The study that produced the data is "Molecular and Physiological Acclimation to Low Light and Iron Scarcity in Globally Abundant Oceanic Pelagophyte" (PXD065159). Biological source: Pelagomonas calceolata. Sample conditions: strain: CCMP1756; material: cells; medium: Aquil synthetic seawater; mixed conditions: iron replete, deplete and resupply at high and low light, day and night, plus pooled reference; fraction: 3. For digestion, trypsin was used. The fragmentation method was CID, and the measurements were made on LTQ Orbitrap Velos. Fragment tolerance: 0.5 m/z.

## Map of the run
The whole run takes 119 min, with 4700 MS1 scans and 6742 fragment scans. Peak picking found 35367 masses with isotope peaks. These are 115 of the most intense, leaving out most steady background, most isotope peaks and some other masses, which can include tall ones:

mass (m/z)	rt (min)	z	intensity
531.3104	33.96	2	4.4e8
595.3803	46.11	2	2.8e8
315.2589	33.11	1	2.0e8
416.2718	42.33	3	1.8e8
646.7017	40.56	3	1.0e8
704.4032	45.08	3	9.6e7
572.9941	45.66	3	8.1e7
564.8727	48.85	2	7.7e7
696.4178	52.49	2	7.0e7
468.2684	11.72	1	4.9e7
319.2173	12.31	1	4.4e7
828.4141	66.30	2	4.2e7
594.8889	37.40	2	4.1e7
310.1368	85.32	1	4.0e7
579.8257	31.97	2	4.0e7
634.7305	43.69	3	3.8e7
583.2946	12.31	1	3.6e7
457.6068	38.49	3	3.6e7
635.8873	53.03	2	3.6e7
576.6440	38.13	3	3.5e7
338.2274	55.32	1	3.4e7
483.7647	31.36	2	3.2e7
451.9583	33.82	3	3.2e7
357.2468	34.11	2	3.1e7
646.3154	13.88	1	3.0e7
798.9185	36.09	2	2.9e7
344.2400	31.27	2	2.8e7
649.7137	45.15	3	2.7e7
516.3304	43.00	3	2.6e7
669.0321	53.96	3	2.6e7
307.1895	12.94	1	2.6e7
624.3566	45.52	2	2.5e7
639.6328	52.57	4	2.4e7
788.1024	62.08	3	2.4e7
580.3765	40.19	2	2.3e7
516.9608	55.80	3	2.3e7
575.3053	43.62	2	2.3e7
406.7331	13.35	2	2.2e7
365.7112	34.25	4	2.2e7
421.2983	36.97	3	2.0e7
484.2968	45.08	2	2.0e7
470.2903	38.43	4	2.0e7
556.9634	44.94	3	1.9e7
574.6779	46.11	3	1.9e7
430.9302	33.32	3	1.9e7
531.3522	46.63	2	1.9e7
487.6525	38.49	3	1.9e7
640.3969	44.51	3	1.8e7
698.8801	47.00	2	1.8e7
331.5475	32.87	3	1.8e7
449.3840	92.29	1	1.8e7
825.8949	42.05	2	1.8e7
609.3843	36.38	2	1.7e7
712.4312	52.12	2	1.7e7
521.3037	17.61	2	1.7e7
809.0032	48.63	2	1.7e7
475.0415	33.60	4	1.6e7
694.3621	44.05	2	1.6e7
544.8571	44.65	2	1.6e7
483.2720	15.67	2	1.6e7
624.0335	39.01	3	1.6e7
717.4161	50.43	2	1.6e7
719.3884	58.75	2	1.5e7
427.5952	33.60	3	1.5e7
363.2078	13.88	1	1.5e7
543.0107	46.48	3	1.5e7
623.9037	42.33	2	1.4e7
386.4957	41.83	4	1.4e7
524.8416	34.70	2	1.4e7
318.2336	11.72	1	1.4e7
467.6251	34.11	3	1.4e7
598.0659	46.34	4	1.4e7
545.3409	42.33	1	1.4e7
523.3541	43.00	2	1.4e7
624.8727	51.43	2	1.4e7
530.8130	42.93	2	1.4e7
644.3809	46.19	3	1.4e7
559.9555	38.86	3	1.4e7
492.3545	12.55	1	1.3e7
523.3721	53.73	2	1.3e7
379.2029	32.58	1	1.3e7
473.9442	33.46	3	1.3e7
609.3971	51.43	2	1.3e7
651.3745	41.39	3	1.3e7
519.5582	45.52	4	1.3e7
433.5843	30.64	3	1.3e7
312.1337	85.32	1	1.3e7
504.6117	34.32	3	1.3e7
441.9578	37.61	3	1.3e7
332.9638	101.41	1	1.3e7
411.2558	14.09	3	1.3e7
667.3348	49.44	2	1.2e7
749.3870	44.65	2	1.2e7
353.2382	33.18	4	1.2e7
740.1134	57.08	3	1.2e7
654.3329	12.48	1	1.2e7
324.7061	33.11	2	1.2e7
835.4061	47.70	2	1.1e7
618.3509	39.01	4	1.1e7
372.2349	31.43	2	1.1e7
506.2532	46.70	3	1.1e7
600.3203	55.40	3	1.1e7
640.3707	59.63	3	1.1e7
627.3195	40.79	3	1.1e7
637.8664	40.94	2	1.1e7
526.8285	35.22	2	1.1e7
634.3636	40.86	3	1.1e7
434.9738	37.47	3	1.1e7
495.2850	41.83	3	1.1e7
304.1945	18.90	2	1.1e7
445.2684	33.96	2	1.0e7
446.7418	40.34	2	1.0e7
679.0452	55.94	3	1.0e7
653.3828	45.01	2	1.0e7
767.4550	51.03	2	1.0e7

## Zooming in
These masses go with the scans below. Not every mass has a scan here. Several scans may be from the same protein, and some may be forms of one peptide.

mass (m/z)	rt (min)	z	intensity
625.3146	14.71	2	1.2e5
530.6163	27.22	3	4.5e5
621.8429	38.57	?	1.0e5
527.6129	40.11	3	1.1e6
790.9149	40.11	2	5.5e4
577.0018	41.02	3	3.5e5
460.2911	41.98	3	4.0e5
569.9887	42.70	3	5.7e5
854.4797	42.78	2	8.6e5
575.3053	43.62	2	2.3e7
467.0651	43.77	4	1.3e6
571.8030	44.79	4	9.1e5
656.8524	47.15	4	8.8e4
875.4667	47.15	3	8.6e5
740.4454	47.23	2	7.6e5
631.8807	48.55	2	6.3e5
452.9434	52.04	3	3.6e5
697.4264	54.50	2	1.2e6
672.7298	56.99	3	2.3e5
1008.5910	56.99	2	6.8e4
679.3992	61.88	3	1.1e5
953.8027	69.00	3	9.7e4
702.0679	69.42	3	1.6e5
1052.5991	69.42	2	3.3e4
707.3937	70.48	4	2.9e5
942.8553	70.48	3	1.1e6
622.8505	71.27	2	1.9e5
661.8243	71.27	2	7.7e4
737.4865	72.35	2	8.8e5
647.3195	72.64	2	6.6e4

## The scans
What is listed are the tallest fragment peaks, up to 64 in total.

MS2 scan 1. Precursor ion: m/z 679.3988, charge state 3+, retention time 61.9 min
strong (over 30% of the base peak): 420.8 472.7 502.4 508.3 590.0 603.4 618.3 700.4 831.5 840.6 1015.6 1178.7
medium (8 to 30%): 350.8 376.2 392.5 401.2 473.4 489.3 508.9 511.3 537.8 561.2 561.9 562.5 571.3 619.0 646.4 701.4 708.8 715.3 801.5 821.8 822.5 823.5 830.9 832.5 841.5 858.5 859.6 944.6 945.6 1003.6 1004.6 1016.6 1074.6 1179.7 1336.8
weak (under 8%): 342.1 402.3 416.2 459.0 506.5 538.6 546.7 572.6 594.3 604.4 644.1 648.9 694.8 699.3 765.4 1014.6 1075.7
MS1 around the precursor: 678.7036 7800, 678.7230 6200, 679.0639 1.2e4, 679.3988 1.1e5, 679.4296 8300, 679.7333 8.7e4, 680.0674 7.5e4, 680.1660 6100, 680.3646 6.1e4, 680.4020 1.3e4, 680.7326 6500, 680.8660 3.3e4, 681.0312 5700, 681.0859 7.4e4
Top candidate: [TMT6plex]-LVEPYIAYGTPNLK[TMT6plex]
Match confidence: 99%
Other candidates: none
From: Ribosomal protein L30 ferredoxin-like fold domain-containing protein (PCAL00307_LOCUS12608, A0A7S4E8W3)
Fragment annotation:
- 700.4: y4
- 508.3: b7 2+
- 1015.6: b7
- 472.7: b6 2+
- 618.3: b9 2+
- 502.4: y7-H2O 2+
- 590.0: b8 2+
- 603.4: y3
- 1178.7: b8
- 944.6: b6
- 376.2: y1
- 350.8: y4 2+
- 1016.6: b7 13C
- 537.8: y8-H2O 2+
- 1003.6: y7-H2O
- 701.4: y4 13C
- 858.5: y6
- 830.9: b13 2+
- 1179.7: b8 13C
- 801.5: y5
- 945.6: b6 13C
- 489.3: y2
- 511.3: y7 2+
- 571.3: b3
- 1074.6: y8-H2O
- 401.2: y5 2+
- 1004.6: y7-H2O 13C
- 859.6: y6 13C
- 1336.8: b10
- 416.2: b5 2+
- 765.4: b12-H2O 2+
- 546.7: y8 2+
- 604.4: y3 13C
- 1075.7: y8-H2O 13C
- 594.3: y9-H2O 2+

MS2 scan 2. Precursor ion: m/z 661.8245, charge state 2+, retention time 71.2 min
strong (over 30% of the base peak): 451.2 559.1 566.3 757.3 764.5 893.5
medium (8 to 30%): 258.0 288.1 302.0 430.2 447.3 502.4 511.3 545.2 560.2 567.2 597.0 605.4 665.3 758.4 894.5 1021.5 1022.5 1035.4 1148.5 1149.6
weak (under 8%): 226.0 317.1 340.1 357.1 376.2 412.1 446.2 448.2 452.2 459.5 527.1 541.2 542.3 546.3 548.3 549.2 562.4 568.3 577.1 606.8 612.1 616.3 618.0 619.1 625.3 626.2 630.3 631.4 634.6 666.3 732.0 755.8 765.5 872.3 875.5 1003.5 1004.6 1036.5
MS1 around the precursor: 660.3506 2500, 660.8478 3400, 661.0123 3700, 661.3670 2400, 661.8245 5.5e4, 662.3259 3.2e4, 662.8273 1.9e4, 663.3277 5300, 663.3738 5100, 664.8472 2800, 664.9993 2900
Top candidate: [Acetyl]-AGMQEVVDYLR
Match confidence: 99%
Other candidates: none
From: cysteine-S-conjugate beta-lyase (PECAL_2P20750, A0A8J2SFH7)
Fragment annotation:
- 559.1: b5
- 566.3: y4
- 757.3: b7
- 451.2: y3
- 764.5: y6
- 893.5: y7
- 605.4: y10 2+
- 447.3: y7 2+
- 1148.5: b10
- 1021.5: y8
- 758.4: b7 13C
- 567.2: y4 13C
- 302.0: b3
- 1035.4: b9
- 1149.6: b10 13C
- 665.3: y5
- 288.1: y2
- 511.3: y8 2+
- 502.4: y8-H2O 2+
- 560.2: b5 13C
- 894.5: y7 13C
- 430.2: b4
- 1022.5: y8 13C
- 666.3: y5 13C
- 765.5: y6 13C
- 630.3: a6
- 452.2: y3 13C
- 872.3: b8
- 1036.5: b9 13C
- 548.3: y4-H2O
- 1004.6: y8-NH3
- 1003.5: y8-H2O
- 541.2: b5-H2O
- 875.5: y7-H2O
- 412.1: b4-H2O

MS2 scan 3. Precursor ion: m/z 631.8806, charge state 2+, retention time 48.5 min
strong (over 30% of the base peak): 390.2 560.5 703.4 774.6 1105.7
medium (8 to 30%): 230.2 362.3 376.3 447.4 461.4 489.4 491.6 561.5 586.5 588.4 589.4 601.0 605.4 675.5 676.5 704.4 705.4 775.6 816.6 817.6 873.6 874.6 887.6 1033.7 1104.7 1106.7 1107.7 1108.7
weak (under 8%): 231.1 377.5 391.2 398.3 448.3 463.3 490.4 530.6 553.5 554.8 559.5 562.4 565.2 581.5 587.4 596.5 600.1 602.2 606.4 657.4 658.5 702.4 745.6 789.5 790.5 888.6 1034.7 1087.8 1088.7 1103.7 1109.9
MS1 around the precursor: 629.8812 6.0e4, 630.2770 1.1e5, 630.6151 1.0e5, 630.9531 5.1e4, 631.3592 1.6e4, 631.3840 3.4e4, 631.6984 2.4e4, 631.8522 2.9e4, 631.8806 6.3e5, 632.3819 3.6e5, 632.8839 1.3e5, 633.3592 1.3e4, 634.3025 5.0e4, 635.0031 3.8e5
Top candidate: [TMT6plex]-C[Carbamidomethyl]VVDLAK[TMT6plex]
Match confidence: 99%
Other candidates: none
From: GrpE protein homolog (PCAL00307_LOCUS4355, A0A7S3ZNJ8)
Fragment annotation:
- 560.5: y3
- 703.4: b4
- 390.2: b1
- 774.6: y5
- 489.4: b2
- 376.3: y1
- 675.5: y4
- 704.4: b4 13C
- 561.5: y3 13C
- 447.4: y2
- 588.4: b3
- 873.6: y6
- 362.3: a1
- 816.6: b5
- 461.4: a2
- 887.6: b6
- 775.6: y5 13C
- 676.5: y4 13C
- 874.6: y6 13C
- 589.4: b3 13C
- 817.6: b5 13C
- 391.2: b1 13C
- 490.4: b2 13C
- 888.6: b6 13C
- 377.5: y1 13C
- 448.3: y2 13C

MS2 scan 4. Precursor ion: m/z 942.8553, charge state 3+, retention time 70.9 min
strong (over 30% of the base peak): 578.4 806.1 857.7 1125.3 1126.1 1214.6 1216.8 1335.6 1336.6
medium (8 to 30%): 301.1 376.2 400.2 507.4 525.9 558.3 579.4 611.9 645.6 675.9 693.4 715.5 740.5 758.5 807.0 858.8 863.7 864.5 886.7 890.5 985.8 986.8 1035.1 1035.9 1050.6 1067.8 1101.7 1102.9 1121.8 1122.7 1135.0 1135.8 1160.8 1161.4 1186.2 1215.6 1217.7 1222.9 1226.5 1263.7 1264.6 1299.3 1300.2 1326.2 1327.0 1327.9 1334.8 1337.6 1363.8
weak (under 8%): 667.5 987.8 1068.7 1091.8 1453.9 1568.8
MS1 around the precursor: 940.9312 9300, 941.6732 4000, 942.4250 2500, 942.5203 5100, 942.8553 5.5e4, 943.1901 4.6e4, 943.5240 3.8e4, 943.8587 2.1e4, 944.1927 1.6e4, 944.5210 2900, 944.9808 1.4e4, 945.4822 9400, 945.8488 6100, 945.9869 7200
Top candidate: [TMT6plex]-AVGTSLVEDDFIQTAK[TMT6plex]DAMK[TMT6plex]
Match confidence: 99%
Other candidates: none
From: Phosphoglycerate kinase (PCAL00307_LOCUS12617, A0A7S4E910)
Fragment annotation:
- 1125.3: b17 2+
- 806.1: y10 2+
- 578.4: y3
- 1216.8: b10
- 1214.6: y18 2+
- 857.7: b7
- 863.7: y11 2+
- 758.5: b6
- 1101.7: b9
- 693.4: y4
- 1222.9: y7
- 985.8: y13 2+
- 1035.1: y14 2+
- 1050.6: y5
- 376.2: y1
- 645.6: b5
- 1226.5: b19 2+
- 301.1: b1
- 1121.8: y6
- 1263.7: y19 2+
- 1160.8: b18 2+
- 1217.7: b10 13C
- 740.5: b6-H2O
- 611.9: y7 2+
- 579.4: y3 13C
- 1067.8: b16 2+
- 1102.9: b9 13C
- 400.2: b2
- 507.4: y2
- 525.9: y5 2+
- 858.8: b7 13C
- 1363.8: b11
- 1122.7: y6 13C
- 558.3: b4
- 1091.8: y15 2+

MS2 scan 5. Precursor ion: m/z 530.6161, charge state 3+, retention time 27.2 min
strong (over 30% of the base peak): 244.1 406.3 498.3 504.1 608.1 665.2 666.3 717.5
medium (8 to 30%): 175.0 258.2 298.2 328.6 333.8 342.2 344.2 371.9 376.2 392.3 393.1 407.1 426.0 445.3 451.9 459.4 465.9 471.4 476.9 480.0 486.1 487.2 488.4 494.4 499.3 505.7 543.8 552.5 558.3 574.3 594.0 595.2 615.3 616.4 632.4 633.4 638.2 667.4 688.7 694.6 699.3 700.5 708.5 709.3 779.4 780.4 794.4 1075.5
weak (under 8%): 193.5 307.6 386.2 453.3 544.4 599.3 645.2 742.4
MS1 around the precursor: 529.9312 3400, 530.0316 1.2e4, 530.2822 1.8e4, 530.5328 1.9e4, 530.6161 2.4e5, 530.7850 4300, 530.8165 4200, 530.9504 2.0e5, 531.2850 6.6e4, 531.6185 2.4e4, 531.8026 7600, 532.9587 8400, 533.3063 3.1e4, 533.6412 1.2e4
Top candidate: [TMT6plex]-REPAQFQQNSR
Match confidence: 99%
Other candidates: none
From: RNA helicase (PECAL_5P15810, A0A8J2SZY8)
Fragment annotation:
- 498.3: b2-NH3
- 608.1: b8 2+
- 665.2: b9 2+
- 504.1: y4
- 406.3: b5 2+
- 632.4: y5
- 543.8: b7 2+
- 708.5: b10 2+
- 779.4: y6
- 480.0: b6 2+
- 487.2: y4-NH3 or a2
- 376.2: y3
- 499.3: b2-NH3 13C
- 342.2: b4 2+
- 1075.5: y9
- 258.2: b2 2+
- 780.4: y6 13C
- 633.4: y5 13C
- 175.0: y1
- 386.2: b1
- 193.5: b1 2+
- 307.6: y5-H2O 2+

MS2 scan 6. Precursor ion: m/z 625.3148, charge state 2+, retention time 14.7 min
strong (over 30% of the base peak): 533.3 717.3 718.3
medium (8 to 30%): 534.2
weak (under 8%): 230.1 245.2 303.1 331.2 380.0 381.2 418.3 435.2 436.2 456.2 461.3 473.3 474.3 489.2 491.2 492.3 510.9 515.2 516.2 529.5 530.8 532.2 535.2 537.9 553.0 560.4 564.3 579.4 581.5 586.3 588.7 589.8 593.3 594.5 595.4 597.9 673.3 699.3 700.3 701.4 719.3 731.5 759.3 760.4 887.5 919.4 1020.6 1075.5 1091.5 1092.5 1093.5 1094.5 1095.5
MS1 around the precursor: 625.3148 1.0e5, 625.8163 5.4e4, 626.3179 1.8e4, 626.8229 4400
Top candidate: [TMT6plex]-TSDPEQTSR
Match confidence: 99%
Other candidates: none
From: Uncharacterized protein (PCAL00307_LOCUS7782, A0A6S8T4P3)
Fragment annotation:
- 533.3: b3
- 717.3: y6
- 718.3: y6 13C
- 534.2: b3 13C
- 491.2: y4
- 759.3: b5
- 515.2: b3-H2O
- 699.3: y6-H2O
- 760.4: b5 13C
- 474.3: y4-NH3
- 418.3: b2
- 492.3: y4 13C
- 887.5: b6
- 331.2: b1
- 516.2: b3-H2O 13C

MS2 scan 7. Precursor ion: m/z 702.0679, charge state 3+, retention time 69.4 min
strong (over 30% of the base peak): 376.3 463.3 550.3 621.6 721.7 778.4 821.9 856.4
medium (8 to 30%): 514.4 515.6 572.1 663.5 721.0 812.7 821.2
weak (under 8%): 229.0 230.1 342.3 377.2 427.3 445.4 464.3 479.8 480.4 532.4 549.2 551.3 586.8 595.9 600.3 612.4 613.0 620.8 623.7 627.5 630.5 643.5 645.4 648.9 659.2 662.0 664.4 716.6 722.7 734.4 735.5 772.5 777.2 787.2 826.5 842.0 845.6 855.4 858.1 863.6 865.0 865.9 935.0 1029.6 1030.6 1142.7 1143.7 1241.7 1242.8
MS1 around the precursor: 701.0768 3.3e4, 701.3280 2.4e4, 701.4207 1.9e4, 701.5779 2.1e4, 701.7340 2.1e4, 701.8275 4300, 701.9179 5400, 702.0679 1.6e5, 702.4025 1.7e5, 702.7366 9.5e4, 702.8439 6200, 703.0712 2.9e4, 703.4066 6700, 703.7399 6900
Top candidate: [TMT6plex]-GSIIDQDALVEALSSK[TMT6plex]
Match confidence: 99%
Other candidates: none
From: Glycerate dehydrogenase (PECAL_4P03600, A0A8J2X064)
Fragment annotation:
- 721.7: b12 2+
- 821.9: b14 2+
- 621.6: b10 2+
- 376.3: y1
- 550.3: y3
- 463.3: y2
- 812.7: b14-H2O 2+
- 572.1: b9 2+
- 515.6: b8 2+
- 663.5: y4
- 1142.7: b9
- 551.3: y3 13C
- 377.2: y1 13C
- 1029.6: b8
- 464.3: y2 13C
- 734.4: y5
- 865.0: b15 2+
- 1143.7: b9 13C
- 1030.6: b8 13C
- 863.6: y6
- 532.4: y3-H2O
- 664.4: y4 13C
- 1241.7: b10
- 600.3: b4
- 645.4: y4-H2O
- 716.6: y5-H2O
- 735.5: y5 13C

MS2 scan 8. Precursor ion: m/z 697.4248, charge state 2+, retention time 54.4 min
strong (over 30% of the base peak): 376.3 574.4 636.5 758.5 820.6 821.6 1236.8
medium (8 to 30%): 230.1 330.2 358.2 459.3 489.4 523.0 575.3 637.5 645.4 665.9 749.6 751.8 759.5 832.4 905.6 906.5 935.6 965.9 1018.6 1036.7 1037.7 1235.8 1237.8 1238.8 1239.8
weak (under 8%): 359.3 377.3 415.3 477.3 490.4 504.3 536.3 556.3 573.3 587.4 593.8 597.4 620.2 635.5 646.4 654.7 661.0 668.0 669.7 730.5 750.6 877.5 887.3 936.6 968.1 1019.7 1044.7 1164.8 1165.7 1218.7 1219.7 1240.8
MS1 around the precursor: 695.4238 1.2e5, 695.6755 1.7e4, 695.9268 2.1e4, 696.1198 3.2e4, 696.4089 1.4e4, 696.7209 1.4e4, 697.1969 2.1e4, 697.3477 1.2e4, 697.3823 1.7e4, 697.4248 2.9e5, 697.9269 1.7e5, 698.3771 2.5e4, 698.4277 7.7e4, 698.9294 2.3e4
Top candidate: [TMT6plex]-QTDAIFLK[TMT6plex]
Match confidence: 99%
Other candidates: none
From: AAA+ ATPase domain-containing protein (PCAL00307_LOCUS3730, A0A6U1KQ63)
Fragment annotation:
- 574.4: b3
- 820.6: y5
- 636.5: y3
- 758.5: b5
- 376.3: y1
- 821.6: y5 13C
- 645.4: b4
- 358.2: b1
- 1036.7: y7
- 575.3: b3 13C
- 489.4: y2
- 905.6: b6
- 1018.6: b7
- 749.6: y4
- 637.5: y3 13C
- 935.6: y6
- 1037.7: y7 13C
- 759.5: b5 13C
- 330.2: a1
- 906.5: b6 13C
- 459.3: b2
- 646.4: b4 13C
- 936.6: y6 13C
- 750.6: y4 13C
- 730.5: a5
- 377.3: y1 13C
- 490.4: y2 13C
- 556.3: b3-H2O

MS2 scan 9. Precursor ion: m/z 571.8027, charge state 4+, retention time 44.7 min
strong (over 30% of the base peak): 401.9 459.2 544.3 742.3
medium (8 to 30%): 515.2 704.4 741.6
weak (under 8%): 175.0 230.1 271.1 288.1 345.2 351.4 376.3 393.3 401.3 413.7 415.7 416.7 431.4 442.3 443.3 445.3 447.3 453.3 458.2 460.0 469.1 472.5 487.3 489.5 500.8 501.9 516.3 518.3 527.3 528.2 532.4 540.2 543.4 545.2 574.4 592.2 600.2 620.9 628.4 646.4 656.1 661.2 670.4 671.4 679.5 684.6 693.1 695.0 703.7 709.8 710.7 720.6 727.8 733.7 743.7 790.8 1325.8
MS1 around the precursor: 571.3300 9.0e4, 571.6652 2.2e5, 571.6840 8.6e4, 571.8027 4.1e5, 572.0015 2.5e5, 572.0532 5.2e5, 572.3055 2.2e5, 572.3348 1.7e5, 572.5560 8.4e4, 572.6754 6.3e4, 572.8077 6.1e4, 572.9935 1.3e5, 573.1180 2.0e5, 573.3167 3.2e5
Top candidate: [TMT6plex]-K[TMT6plex]NELGFYGDMRPNER
Match confidence: 99%
Other candidates: none
From: RNA helicase (PECAL_5P15810, A0A8J2SZY8)
Fragment annotation:
- 742.3: b9 2+
- 401.9: y6 2+
- 459.2: y7 2+
- 704.4: b14 3+
- 515.2: y4
- 415.7: b3 2+
- 500.8: b5 2+
- 656.1: b7 2+
- 516.3: y4 13C
- 472.5: b4 2+
- 401.3: y3-NH3

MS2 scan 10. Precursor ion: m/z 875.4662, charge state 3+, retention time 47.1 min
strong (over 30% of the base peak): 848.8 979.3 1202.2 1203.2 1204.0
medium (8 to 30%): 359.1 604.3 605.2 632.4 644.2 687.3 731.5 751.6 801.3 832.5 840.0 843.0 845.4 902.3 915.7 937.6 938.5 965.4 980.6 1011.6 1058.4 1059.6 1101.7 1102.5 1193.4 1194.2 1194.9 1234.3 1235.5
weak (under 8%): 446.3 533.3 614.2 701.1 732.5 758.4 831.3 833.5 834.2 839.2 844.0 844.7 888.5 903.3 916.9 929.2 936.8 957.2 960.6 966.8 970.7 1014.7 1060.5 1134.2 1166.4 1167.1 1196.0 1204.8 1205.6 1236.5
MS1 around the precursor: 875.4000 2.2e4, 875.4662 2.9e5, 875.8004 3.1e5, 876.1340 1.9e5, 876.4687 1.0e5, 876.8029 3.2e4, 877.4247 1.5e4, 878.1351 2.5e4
Top candidate: [TMT6plex]-ESSVVTQVTNGK[TMT6plex]NAM[Oxidation]PAFGGR
Match confidence: 99%
Other candidates: none
From: Cytochrome c-553 (PCAL00307_LOCUS11622, A0A7S3ZWI2)
Fragment annotation:
- 604.3: y6
- 937.6: b14 2+
- 632.4: b4
- 731.5: b5
- 845.4: b12 2+
- 902.3: b13 2+
- 605.2: y6 13C
- 359.1: b1
- 832.5: b6
- 960.6: b7
- 533.3: b3
- 732.5: b5 13C
- 446.3: b2

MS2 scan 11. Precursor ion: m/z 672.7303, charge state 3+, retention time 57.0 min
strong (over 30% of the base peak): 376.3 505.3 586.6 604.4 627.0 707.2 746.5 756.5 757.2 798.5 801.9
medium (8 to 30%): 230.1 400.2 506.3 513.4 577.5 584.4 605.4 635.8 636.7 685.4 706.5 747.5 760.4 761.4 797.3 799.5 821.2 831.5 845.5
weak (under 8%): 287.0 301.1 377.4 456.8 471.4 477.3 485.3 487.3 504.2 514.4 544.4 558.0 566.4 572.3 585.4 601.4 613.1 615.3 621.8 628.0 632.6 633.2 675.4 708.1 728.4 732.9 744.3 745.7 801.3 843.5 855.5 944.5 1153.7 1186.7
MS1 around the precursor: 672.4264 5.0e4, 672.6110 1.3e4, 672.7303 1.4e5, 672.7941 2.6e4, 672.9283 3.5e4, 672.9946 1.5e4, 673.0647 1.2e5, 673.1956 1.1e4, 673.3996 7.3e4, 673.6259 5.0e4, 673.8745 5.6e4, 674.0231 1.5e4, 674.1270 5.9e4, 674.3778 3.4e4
Top candidate: [TMT6plex]-GAITIIGGGDSVAAVEK[TMT6plex]
Match confidence: 99%
Other candidates: none
From: Phosphoglycerate kinase (PCAL00307_LOCUS12617, A0A7S4E910)
Fragment annotation:
- 707.2: b14 2+
- 627.0: b12-H2O 2+
- 505.3: y2
- 756.5: b15 2+
- 604.4: y3
- 376.3: y1
- 586.6: b11 2+
- 746.5: y5
- 798.5: b6
- 821.2: b16 2+ or y15-H2O 2+
- 506.3: y2 13C
- 577.5: b11-H2O 2+
- 685.4: b5
- 747.5: y5 13C
- 799.5: b6 13C
- 605.4: y3 13C
- 635.8: b12 2+
- 845.5: y6
- 487.3: y2-H2O
- 1153.7: b11-H2O
- 485.3: b9 2+
- 855.5: b7
- 377.4: y1 13C
- 728.4: y5-H2O
- 471.4: b3
- 456.8: b8 2+
- 675.4: y4

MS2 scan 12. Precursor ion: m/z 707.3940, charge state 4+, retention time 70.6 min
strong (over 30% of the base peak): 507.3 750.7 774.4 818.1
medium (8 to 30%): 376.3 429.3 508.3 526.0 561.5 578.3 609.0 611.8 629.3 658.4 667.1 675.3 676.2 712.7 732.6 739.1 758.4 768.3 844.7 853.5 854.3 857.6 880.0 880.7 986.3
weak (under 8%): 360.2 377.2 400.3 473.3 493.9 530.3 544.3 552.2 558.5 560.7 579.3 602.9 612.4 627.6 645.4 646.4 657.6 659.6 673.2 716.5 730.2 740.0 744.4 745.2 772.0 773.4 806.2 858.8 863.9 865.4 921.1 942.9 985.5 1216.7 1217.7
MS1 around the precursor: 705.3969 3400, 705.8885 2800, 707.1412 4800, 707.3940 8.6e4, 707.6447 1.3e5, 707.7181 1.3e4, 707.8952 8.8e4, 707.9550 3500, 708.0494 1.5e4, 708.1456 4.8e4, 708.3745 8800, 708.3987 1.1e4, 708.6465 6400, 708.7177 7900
The same neutral mass as scan 4, in a different charge state and at about the same time. The peaks in common include scan 4's b10, y1, y2, y3, y5 2+, y7 2+, y10 2+ and y13 2+.
Top candidate: [TMT6plex]-AVGTSLVEDDFIQTAK[TMT6plex]DAMK[TMT6plex]
Match confidence: 99%
Other candidates: none
From: Phosphoglycerate kinase (PCAL00307_LOCUS12617, A0A7S4E910)
Fragment annotation:
- 507.3: y2
- 526.0: y5 2+
- 376.3: y1
- 739.1: b12 2+
- 853.5: b14 2+
- 880.0: b15-H2O 2+
- 561.5: y6 2+
- 732.6: y9 2+
- 758.4: b6
- 857.6: b7
- 611.8: y7 2+
- 578.3: y3
- 429.3: a3 or b7 2+
- 609.0: b10 2+
- 508.3: y2 13C
- 675.3: y4-H2O
- 645.4: b5
- 1216.7: b10
- 530.3: a4
- 806.2: y10 2+
- 377.2: y1 13C
- 921.1: y12 2+
- 985.5: y13 2+
- 1217.7: b10 13C
- 858.8: b7 13C
- 579.3: y3 13C
- 400.3: b2

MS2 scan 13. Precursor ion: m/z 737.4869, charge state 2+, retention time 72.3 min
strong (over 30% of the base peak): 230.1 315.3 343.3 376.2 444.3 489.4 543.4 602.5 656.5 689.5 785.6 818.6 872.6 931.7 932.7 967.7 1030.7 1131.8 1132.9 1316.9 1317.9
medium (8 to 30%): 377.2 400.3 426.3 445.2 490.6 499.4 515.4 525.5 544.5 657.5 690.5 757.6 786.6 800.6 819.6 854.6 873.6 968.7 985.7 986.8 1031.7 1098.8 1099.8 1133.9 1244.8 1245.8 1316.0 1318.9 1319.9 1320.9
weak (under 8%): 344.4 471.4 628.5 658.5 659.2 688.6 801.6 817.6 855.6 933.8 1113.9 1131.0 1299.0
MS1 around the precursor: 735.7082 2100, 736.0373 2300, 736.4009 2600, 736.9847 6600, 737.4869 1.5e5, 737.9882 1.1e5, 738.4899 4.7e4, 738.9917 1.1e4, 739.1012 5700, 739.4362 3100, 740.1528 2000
Top candidate: [TMT6plex]-ITVLESLIK[TMT6plex]
Match confidence: 99%
Other candidates: none
From: Phosphoglycerate kinase (PCAL00307_LOCUS12617, A0A7S4E910)
Fragment annotation:
- 689.5: y4
- 931.7: y6
- 376.2: y1
- 1131.8: y8
- 543.4: b3
- 785.6: b5
- 818.6: y5
- 444.3: b2
- 656.5: b4
- 489.4: y2
- 343.3: b1
- 1132.9: y8 13C
- 932.7: y6 13C
- 967.7: b7-H2O
- 872.6: b6
- 1030.7: y7
- 315.3: a1
- 602.5: y3
- 1098.8: b8
- 819.6: y5 13C
- 690.5: y4 13C
- 985.7: b7
- 786.6: b5 13C
- 544.5: b3 13C
- 525.5: b3-H2O
- 1099.8: b8 13C
- 657.5: b4 13C
- 968.7: b7-H2O 13C
- 515.4: a3
- 873.6: b6 13C
- 426.3: b2-H2O
- 377.2: y1 13C
- 800.6: y5-H2O
- 490.6: y2 13C
- 1031.7: y7 13C
- 445.2: b2 13C
- 986.8: b7 13C
- 854.6: b6-H2O
- 471.4: y2-H2O
- 628.5: a4
- 1113.9: y8-H2O

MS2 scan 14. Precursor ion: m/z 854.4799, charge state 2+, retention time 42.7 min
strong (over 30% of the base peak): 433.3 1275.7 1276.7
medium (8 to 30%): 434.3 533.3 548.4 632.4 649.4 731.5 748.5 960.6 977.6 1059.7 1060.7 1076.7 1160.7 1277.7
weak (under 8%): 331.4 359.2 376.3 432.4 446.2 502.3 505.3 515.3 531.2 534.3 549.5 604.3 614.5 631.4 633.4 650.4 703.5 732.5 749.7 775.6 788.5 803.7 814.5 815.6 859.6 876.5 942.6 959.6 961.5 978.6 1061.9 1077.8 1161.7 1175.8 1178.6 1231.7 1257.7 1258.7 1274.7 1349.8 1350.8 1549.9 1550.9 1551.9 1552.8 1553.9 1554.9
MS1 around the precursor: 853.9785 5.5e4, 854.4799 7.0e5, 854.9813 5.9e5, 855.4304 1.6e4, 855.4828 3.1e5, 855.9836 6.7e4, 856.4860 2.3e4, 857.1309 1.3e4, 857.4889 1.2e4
Compared with scan 10, the neutral mass is about 916.43 Da lighter. Shared peaks include that scan's b1, b2, b3, b4, b5 and b7.
Top candidate: [TMT6plex]-ESSVVTQVTN[Deamidated]GK[TMT6plex]
Match confidence: 99%
Other candidates: none
From: Cytochrome c-553 (PCAL00307_LOCUS11622, A0A7S3ZWI2)
Fragment annotation:
- 433.3: y2
- 1275.7: b10
- 1276.7: b10 13C
- 731.5: b5
- 632.4: b4
- 649.4: y4
- 434.3: y2 13C
- 1059.7: b8
- 977.6: y7
- 548.4: y3
- 960.6: b7
- 533.3: b3
- 1160.7: b9
- 1060.7: b8 13C
- 748.5: y5
- 1076.7: y8
- 633.4: b4 13C
- 732.5: b5 13C
- 359.2: b1
- 604.3: a4
- 942.6: b7-H2O
- 515.3: b3-H2O
- 978.6: y7 13C
- 1077.8: y8 13C
- 961.5: b7 13C
- 650.4: y4 13C
- 614.5: b4-H2O
- 814.5: b6-H2O
- 446.2: b2
- 1257.7: b10-H2O
- 1349.8: y11
- 1161.7: b9 13C
- 505.3: a3
- 631.4: y4-H2O
- 534.3: b3 13C
- 876.5: y6
- 376.3: y1
- 549.5: y3 13C
- 959.6: y7-H2O
- 1175.8: y9
- 703.5: a5
- 1350.8: y11 13C
- 815.6: b6-H2O 13C
- 531.2: y3-NH3
- 331.4: a1
- 859.6: y6-NH3

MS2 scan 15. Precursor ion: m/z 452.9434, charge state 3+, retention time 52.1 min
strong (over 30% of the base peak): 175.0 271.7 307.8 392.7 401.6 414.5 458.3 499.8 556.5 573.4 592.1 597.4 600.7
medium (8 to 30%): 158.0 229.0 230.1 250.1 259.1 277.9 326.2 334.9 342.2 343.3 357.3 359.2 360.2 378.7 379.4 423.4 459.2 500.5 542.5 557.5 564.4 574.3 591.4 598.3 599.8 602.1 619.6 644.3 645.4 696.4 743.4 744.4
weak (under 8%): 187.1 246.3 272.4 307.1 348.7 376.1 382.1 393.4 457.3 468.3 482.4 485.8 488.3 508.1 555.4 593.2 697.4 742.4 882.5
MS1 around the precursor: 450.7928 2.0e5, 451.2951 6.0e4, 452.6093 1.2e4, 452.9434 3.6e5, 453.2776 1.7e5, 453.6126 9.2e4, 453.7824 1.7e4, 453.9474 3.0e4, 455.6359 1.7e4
Top candidate: [TMT6plex]-IRDVADVLAR
Match confidence: 99%
Other candidates: none
From: PDZ domain-containing protein (PCAL00307_LOCUS2079, A0A6S8RVM3)
Fragment annotation:
- 307.8: b3 2+
- 556.5: b8 2+
- 458.3: y4
- 499.8: b7 2+
- 573.4: y5
- 592.1: b9 2+
- 392.7: b5 2+
- 597.4: b3-NH3
- 175.0: y1
- 359.2: y3
- 644.3: y6
- 696.4: b4-NH3
- 743.4: y7
- 459.2: y4 13C
- 357.3: b4 2+
- 343.3: b1
- 250.1: b2 2+
- 744.4: y7 13C
- 574.3: y5 13C
- 598.3: b3-NH3 13C
- 342.2: y3-NH3
- 645.4: y6 13C
- 555.4: y5-H2O
- 508.1: y9 2+
- 697.4: b4-NH3 13C
- 246.3: y2
- 882.5: b6-NH3
- 482.4: b2-NH3

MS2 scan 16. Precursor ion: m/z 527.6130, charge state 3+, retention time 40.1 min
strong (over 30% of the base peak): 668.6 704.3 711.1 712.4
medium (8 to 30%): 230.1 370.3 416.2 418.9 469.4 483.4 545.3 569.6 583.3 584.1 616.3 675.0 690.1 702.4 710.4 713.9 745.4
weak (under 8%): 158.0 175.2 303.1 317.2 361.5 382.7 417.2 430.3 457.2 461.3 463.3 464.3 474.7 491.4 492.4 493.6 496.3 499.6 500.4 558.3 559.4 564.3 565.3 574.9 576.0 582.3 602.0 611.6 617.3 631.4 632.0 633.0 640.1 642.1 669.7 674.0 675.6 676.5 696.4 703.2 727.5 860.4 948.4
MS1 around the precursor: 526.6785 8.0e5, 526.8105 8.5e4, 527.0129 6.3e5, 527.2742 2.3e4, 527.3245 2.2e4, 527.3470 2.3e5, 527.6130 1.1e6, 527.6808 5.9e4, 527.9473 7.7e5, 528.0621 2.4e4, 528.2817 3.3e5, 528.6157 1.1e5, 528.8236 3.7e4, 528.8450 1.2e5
Top candidate: [TMT6plex]-SFTRDEAELGAR
Match confidence: 99%
Other candidates: none
From: TLC domain-containing protein (PECAL_4P19120, A0A8J2SQ01)
Fragment annotation:
- 704.3: b11 2+
- 668.6: b10 2+
- 583.3: b8 2+
- 418.9: b5 2+
- 483.4: b6 2+
- 616.3: y6
- 416.2: y4
- 745.4: y7
- 545.3: y5
- 565.3: b3
- 617.3: y6 13C
- 175.2: y1
- 317.2: b1
- 860.4: y8
- 303.1: y3
- 417.2: y4 13C

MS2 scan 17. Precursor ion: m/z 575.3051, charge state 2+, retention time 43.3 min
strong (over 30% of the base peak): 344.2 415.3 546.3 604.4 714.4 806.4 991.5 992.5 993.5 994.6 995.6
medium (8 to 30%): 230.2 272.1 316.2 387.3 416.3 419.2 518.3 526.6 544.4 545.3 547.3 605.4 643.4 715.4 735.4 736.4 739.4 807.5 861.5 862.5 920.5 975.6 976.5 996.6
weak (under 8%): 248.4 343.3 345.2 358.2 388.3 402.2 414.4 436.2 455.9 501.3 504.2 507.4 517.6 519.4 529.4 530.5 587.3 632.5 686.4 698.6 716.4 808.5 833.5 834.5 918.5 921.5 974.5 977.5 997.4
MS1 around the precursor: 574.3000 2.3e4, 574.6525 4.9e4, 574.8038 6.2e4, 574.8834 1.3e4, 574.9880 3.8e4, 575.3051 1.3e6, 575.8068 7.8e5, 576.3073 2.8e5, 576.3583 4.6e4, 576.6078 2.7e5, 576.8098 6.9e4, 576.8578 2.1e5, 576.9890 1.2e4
Top candidate: [TMT6plex]-NAMPAFGGR
Match confidence: 99%
Other candidates: none
From: Cytochrome c-553 (PCAL00307_LOCUS11622, A0A7S3ZWI2)
Fragment annotation:
- 546.3: b3
- 604.4: y6
- 415.3: b2
- 714.4: b5
- 344.2: b1
- 806.4: y8
- 605.4: y6 13C
- 387.3: a2
- 547.3: b3 13C
- 861.5: b6
- 735.4: y7
- 518.3: a3
- 715.4: b5 13C
- 975.6: b8
- 316.2: a1
- 416.3: b2 13C
- 419.2: y4-NH3
- 807.5: y8 13C
- 736.4: y7 13C
- 272.1: y3-NH3
- 976.5: b8 13C
- 862.5: b6 13C
- 643.4: b4
- 918.5: b7
- 587.3: y6-NH3
- 833.5: a6
- 686.4: a5
- 529.4: b3-NH3
- 507.4: y5

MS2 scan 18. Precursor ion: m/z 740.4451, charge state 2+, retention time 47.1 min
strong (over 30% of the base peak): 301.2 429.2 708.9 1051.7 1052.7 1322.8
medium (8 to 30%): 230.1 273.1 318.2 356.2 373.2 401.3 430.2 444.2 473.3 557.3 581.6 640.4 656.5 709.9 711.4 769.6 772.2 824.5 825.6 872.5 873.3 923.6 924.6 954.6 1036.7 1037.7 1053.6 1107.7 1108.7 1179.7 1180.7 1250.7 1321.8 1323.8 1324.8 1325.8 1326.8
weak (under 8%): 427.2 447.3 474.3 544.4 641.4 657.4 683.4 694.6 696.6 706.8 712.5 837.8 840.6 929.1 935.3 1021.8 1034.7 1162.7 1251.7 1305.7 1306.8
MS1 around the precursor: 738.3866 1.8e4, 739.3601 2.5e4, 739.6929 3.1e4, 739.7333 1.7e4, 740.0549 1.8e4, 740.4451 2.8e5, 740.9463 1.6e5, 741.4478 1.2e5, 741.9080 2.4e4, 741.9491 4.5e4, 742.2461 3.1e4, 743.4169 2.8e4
Top candidate: [TMT6plex]-AQPNALVLAPTR
Match confidence: 99%
Other candidates: none
From: RNA helicase (PECAL_5P15810, A0A8J2SZY8)
Fragment annotation:
- 1051.7: y10
- 429.2: b2
- 1052.7: y10 13C
- 301.2: b1
- 923.6: b7
- 824.5: b6
- 1036.7: b8
- 711.4: b5
- 1107.7: b9
- 356.2: y3-NH3
- 1179.7: y11
- 557.3: y5
- 401.3: a2
- 1108.7: b9 13C
- 273.1: a1
- 656.5: y6
- 1180.7: y11 13C
- 373.2: y3
- 1037.7: b8 13C
- 825.6: b6 13C
- 924.6: b7 13C
- 769.6: y7
- 444.2: y4
- 640.4: b4
- 430.2: b2 13C
- 954.6: y9
- 712.5: b5 13C
- 1162.7: y11-NH3
- 840.6: y8
- 1305.7: b11
- 683.4: a5
- 1034.7: y10-NH3
- 657.4: y6 13C
- 427.2: y4-NH3
- 1306.8: b11 13C

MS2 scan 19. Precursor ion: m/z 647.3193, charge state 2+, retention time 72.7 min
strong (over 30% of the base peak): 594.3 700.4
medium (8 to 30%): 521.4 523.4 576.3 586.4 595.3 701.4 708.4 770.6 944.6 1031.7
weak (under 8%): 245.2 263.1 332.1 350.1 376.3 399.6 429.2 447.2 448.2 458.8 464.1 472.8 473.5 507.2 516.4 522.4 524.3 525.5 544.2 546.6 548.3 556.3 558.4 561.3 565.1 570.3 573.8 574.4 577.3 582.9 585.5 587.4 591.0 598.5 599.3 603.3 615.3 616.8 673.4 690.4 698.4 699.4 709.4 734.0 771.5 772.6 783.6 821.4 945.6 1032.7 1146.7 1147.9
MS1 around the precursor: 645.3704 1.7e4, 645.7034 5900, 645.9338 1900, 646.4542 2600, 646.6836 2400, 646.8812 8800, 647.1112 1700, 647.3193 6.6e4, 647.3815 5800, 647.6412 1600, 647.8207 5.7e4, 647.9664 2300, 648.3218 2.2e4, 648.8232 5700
Top candidate: [TMT6plex]-GWLNPFSDE
Match confidence: 99%
Other candidates: none
From: Uncharacterized protein (PCAL00307_LOCUS6527, A0A7S3ZQY7)
Fragment annotation:
- 700.4: b4
- 594.3: y5
- 701.4: b4 13C
- 586.4: b3
- 1031.7: b7
- 944.6: b6
- 576.3: y5-H2O
- 708.4: y6
- 595.3: y5 13C
- 945.6: b6 13C
- 263.1: y2
- 350.1: y3
- 1032.7: b7 13C
- 1146.7: b8
- 1147.9: b8 13C
- 709.4: y6 13C
- 473.5: b2
- 577.3: y5-H2O 13C
- 587.4: b3 13C
- 332.1: y3-H2O
- 690.4: y6-H2O
- 558.4: a3

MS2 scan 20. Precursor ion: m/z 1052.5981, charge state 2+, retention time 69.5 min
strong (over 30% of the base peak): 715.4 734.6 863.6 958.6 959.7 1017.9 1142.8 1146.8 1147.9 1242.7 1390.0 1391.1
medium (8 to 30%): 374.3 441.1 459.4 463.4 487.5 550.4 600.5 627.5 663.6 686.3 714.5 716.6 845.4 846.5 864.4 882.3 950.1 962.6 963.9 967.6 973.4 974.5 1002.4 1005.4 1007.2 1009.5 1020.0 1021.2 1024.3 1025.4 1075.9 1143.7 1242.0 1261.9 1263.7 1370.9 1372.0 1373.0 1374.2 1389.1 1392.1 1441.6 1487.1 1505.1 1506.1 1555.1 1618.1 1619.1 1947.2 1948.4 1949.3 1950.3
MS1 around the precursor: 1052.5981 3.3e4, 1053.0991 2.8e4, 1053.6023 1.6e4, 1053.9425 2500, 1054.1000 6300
The same neutral mass as scan 7, in a different charge state and at about the same time. The peaks in common include that scan's b4, b9, b10, y2, y3, y4, y5 and y6.
Top candidate: [TMT6plex]-GSIIDQDALVEALSSK[TMT6plex]
Match confidence: 99%
Other candidates: none
From: Glycerate dehydrogenase (PECAL_4P03600, A0A8J2X064)
Fragment annotation:
- 715.4: b5
- 958.6: b7
- 1146.8: y9
- 1147.9: y9 13C
- 1390.0: y11
- 863.6: y6
- 734.6: y5
- 959.7: b7 13C
- 1142.8: b9
- 1391.1: y11 13C
- 550.4: y3
- 716.6: b5 13C
- 1618.1: y13
- 663.6: y4
- 1505.1: y12
- 374.3: b2
- 1506.1: y12 13C
- 1242.0: b10
- 600.5: b4
- 962.6: y7
- 1143.7: b9 13C
- 1261.9: y10
- 459.4: a3
- 487.5: b3
- 1372.0: y11-H2O
- 1370.9: b11
- 1373.0: y11-H2O 13C
- 1619.1: y13 13C
- 1555.1: b13
- 1075.9: y8
- 463.4: y2

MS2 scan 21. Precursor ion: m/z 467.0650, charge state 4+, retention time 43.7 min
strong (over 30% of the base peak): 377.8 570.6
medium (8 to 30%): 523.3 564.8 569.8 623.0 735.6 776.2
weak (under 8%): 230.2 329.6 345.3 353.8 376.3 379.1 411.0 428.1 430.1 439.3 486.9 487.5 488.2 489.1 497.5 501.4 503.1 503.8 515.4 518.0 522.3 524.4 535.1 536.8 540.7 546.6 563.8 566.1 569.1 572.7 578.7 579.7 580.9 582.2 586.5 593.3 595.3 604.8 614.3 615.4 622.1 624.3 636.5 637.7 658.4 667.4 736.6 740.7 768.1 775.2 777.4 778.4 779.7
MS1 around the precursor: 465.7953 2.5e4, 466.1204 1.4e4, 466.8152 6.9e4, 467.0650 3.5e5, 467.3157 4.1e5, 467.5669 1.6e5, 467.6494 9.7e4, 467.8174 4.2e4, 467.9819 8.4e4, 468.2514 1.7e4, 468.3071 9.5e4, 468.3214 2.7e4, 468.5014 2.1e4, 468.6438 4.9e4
Top candidate: [TMT6plex]-AK[TMT6plex]K[TMT6plex]DVIFK[TMT6plex]
Match confidence: 65%
Other candidates: none
From: Ribosomal protein L30 ferredoxin-like fold domain-containing protein (PCAL00307_LOCUS12608, A0A7S4E8W3), if the peptide is right
Fragment annotation:
- 377.8: b4 3+
- 735.6: y4
- 523.3: y2
- 566.1: b4 2+
- 376.3: y1
- 736.6: y4 13C
- 636.5: y3
- 524.4: y2 13C
- 637.7: y3 13C

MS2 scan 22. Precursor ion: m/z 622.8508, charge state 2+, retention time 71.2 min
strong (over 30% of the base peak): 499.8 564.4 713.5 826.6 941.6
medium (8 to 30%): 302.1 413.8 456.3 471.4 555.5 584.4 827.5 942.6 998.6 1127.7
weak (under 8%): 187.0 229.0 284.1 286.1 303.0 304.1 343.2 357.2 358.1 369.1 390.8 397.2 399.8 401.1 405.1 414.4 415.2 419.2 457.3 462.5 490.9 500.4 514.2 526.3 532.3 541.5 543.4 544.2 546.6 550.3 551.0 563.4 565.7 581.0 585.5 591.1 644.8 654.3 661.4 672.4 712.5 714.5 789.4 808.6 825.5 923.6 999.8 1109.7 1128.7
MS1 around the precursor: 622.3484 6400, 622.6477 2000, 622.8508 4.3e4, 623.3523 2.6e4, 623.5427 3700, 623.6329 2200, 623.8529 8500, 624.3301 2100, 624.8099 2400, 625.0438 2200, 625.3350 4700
Top candidate: [TMT6plex]-ILQELDGEV
Match confidence: 99%
Other candidates: none
From: Uncharacterized protein (PCAL00307_LOCUS15564, A0A7S4EAF6)
Fragment annotation:
- 826.6: b5
- 941.6: b6
- 713.5: b4
- 584.4: b3
- 998.6: b7
- 827.5: b5 13C
- 456.3: b2
- 942.6: b6 13C
- 1127.7: b8
- 714.5: b4 13C
- 343.2: b1
- 661.4: y6
- 532.3: y5
- 585.5: b3 13C
- 286.1: y3-H2O
- 419.2: y4
- 1128.7: b8 13C
- 999.8: b7 13C
- 401.1: y4-H2O
- 304.1: y3
- 789.4: y7
- 923.6: b6-H2O
- 1109.7: b8-H2O
- 457.3: b2 13C
- 808.6: b5-H2O

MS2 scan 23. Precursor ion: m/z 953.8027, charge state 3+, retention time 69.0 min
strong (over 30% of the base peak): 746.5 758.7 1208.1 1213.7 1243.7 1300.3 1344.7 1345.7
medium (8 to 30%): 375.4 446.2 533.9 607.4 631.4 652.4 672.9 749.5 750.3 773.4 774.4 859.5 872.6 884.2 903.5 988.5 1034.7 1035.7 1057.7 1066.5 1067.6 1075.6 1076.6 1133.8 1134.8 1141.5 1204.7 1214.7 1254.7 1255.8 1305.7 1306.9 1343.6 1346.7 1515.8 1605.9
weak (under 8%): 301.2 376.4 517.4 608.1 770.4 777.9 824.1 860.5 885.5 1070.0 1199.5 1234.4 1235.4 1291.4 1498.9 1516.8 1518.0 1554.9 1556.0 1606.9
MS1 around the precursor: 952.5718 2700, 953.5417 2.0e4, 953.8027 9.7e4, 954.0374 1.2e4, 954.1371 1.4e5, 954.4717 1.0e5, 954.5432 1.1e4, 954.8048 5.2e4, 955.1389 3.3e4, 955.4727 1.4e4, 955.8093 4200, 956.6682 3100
Top candidate: [TMT6plex]-QTESVEYFMPITESELDNAALSR
Match confidence: 99%
Other candidates: none
From: Uncharacterized protein (PECAL_6P09880, A0A8J2WSR2)
Fragment annotation:
- 1344.7: b9
- 1345.7: b9 13C
- 1213.7: b8
- 746.5: y7
- 758.7: y14 2+
- 903.5: b6
- 1066.5: b7
- 1034.7: y18-H2O 2+
- 884.2: b13-H2O 2+
- 1343.6: b22 2+
- 1075.6: y10
- 533.9: b7 2+
- 1214.7: b8 13C
- 375.4: y3
- 859.5: y8
- 1515.8: y14
- 1305.7: y12
- 631.4: y6
- 1067.6: b7 13C
- 1076.6: y10 13C
- 607.4: b8 2+
- 1057.7: b16 2+
- 988.5: y9
- 1204.7: y11
- 446.2: y4
- 672.9: b9 2+
- 749.5: y14-H2O 2+
- 1306.9: y12 13C
- 1516.8: y14 13C
- 885.5: b6-H2O
- 824.1: y15 2+
- 376.4: y3 13C
- 517.4: y5
- 1498.9: y14-NH3
- 860.5: y8 13C
- 777.9: b11 2+
- 1554.9: b11

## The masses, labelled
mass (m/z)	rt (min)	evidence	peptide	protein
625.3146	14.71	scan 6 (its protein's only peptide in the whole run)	[TMT6plex]-TSDPEQTSR	Uncharacterized protein (A0A6S8T4P3) (rests on one peptide)
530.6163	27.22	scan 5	[TMT6plex]-REPAQFQQNSR	RNA helicase (A0A8J2SZY8)
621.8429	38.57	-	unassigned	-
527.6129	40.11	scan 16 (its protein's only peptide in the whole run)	[TMT6plex]-SFTRDEAELGAR	TLC domain-containing protein (A0A8J2SQ01) (rests on one peptide)
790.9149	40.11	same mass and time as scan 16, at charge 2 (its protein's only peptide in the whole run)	[TMT6plex]-SFTRDEAELGAR	TLC domain-containing protein (A0A8J2SQ01) (rests on one peptide)
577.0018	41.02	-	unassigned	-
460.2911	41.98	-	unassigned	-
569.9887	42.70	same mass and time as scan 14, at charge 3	[TMT6plex]-ESSVVTQVTN[Deamidated]GK[TMT6plex]	Cytochrome c-553 (A0A7S3ZWI2)
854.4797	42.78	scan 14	[TMT6plex]-ESSVVTQVTN[Deamidated]GK[TMT6plex]	Cytochrome c-553 (A0A7S3ZWI2)
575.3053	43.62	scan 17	[TMT6plex]-NAMPAFGGR	Cytochrome c-553 (A0A7S3ZWI2)
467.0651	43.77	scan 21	[TMT6plex]-AK[TMT6plex]K[TMT6plex]DVIFK[TMT6plex] (uncertain)	Ribosomal protein L30 ferredoxin-like fold domain-containing protein (A0A7S4E8W3), if the peptide is right
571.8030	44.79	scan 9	[TMT6plex]-K[TMT6plex]NELGFYGDMRPNER	RNA helicase (A0A8J2SZY8)
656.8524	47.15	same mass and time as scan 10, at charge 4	[TMT6plex]-ESSVVTQVTNGK[TMT6plex]NAM[Oxidation]PAFGGR	Cytochrome c-553 (A0A7S3ZWI2)
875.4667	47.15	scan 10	[TMT6plex]-ESSVVTQVTNGK[TMT6plex]NAM[Oxidation]PAFGGR	Cytochrome c-553 (A0A7S3ZWI2)
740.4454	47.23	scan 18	[TMT6plex]-AQPNALVLAPTR	RNA helicase (A0A8J2SZY8)
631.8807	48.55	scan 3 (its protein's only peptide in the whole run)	[TMT6plex]-C[Carbamidomethyl]VVDLAK[TMT6plex]	GrpE protein homolog (A0A7S3ZNJ8) (rests on one peptide)
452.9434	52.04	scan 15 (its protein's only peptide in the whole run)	[TMT6plex]-IRDVADVLAR	PDZ domain-containing protein (A0A6S8RVM3) (rests on one peptide)
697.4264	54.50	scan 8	[TMT6plex]-QTDAIFLK[TMT6plex]	AAA+ ATPase domain-containing protein (A0A6U1KQ63)
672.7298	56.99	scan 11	[TMT6plex]-GAITIIGGGDSVAAVEK[TMT6plex]	Phosphoglycerate kinase (A0A7S4E910)
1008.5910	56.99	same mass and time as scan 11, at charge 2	[TMT6plex]-GAITIIGGGDSVAAVEK[TMT6plex]	Phosphoglycerate kinase (A0A7S4E910)
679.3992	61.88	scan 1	[TMT6plex]-LVEPYIAYGTPNLK[TMT6plex]	Ribosomal protein L30 ferredoxin-like fold domain-containing protein (A0A7S4E8W3)
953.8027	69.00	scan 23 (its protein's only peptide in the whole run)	[TMT6plex]-QTESVEYFMPITESELDNAALSR	Uncharacterized protein (A0A8J2WSR2) (rests on one peptide)
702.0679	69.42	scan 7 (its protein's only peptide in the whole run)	[TMT6plex]-GSIIDQDALVEALSSK[TMT6plex]	Glycerate dehydrogenase (A0A8J2X064) (rests on one peptide)
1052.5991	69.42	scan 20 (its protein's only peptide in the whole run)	[TMT6plex]-GSIIDQDALVEALSSK[TMT6plex]	Glycerate dehydrogenase (A0A8J2X064) (rests on one peptide)
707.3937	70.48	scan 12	[TMT6plex]-AVGTSLVEDDFIQTAK[TMT6plex]DAMK[TMT6plex]	Phosphoglycerate kinase (A0A7S4E910)
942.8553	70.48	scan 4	[TMT6plex]-AVGTSLVEDDFIQTAK[TMT6plex]DAMK[TMT6plex]	Phosphoglycerate kinase (A0A7S4E910)
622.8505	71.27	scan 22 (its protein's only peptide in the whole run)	[TMT6plex]-ILQELDGEV	Uncharacterized protein (A0A7S4EAF6) (rests on one peptide)
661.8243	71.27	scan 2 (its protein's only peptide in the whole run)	[Acetyl]-AGMQEVVDYLR	cysteine-S-conjugate beta-lyase (A0A8J2SFH7) (rests on one peptide)
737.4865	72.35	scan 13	[TMT6plex]-ITVLESLIK[TMT6plex]	Phosphoglycerate kinase (A0A7S4E910)
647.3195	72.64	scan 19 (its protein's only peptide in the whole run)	[TMT6plex]-GWLNPFSDE	Uncharacterized protein (A0A7S3ZQY7) (rests on one peptide)

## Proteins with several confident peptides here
- Scans 4, 11, 12 and 13: 3 peptides of Phosphoglycerate kinase (PCAL00307_LOCUS12617, A0A7S4E910). These scans cover residues 236-244, 266-285 and 379-395 of its 430 residues.
- Scans 5, 9 and 18: 3 peptides of RNA helicase (PECAL_5P15810, A0A8J2SZY8). These scans cover residues 76-86, 134-148 and 271-282 of its 641 residues.
- Scans 10, 14 and 17: 3 peptides of Cytochrome c-553 (PCAL00307_LOCUS11622, A0A7S3ZWI2). These scans cover residues 220-240 of its 264 residues.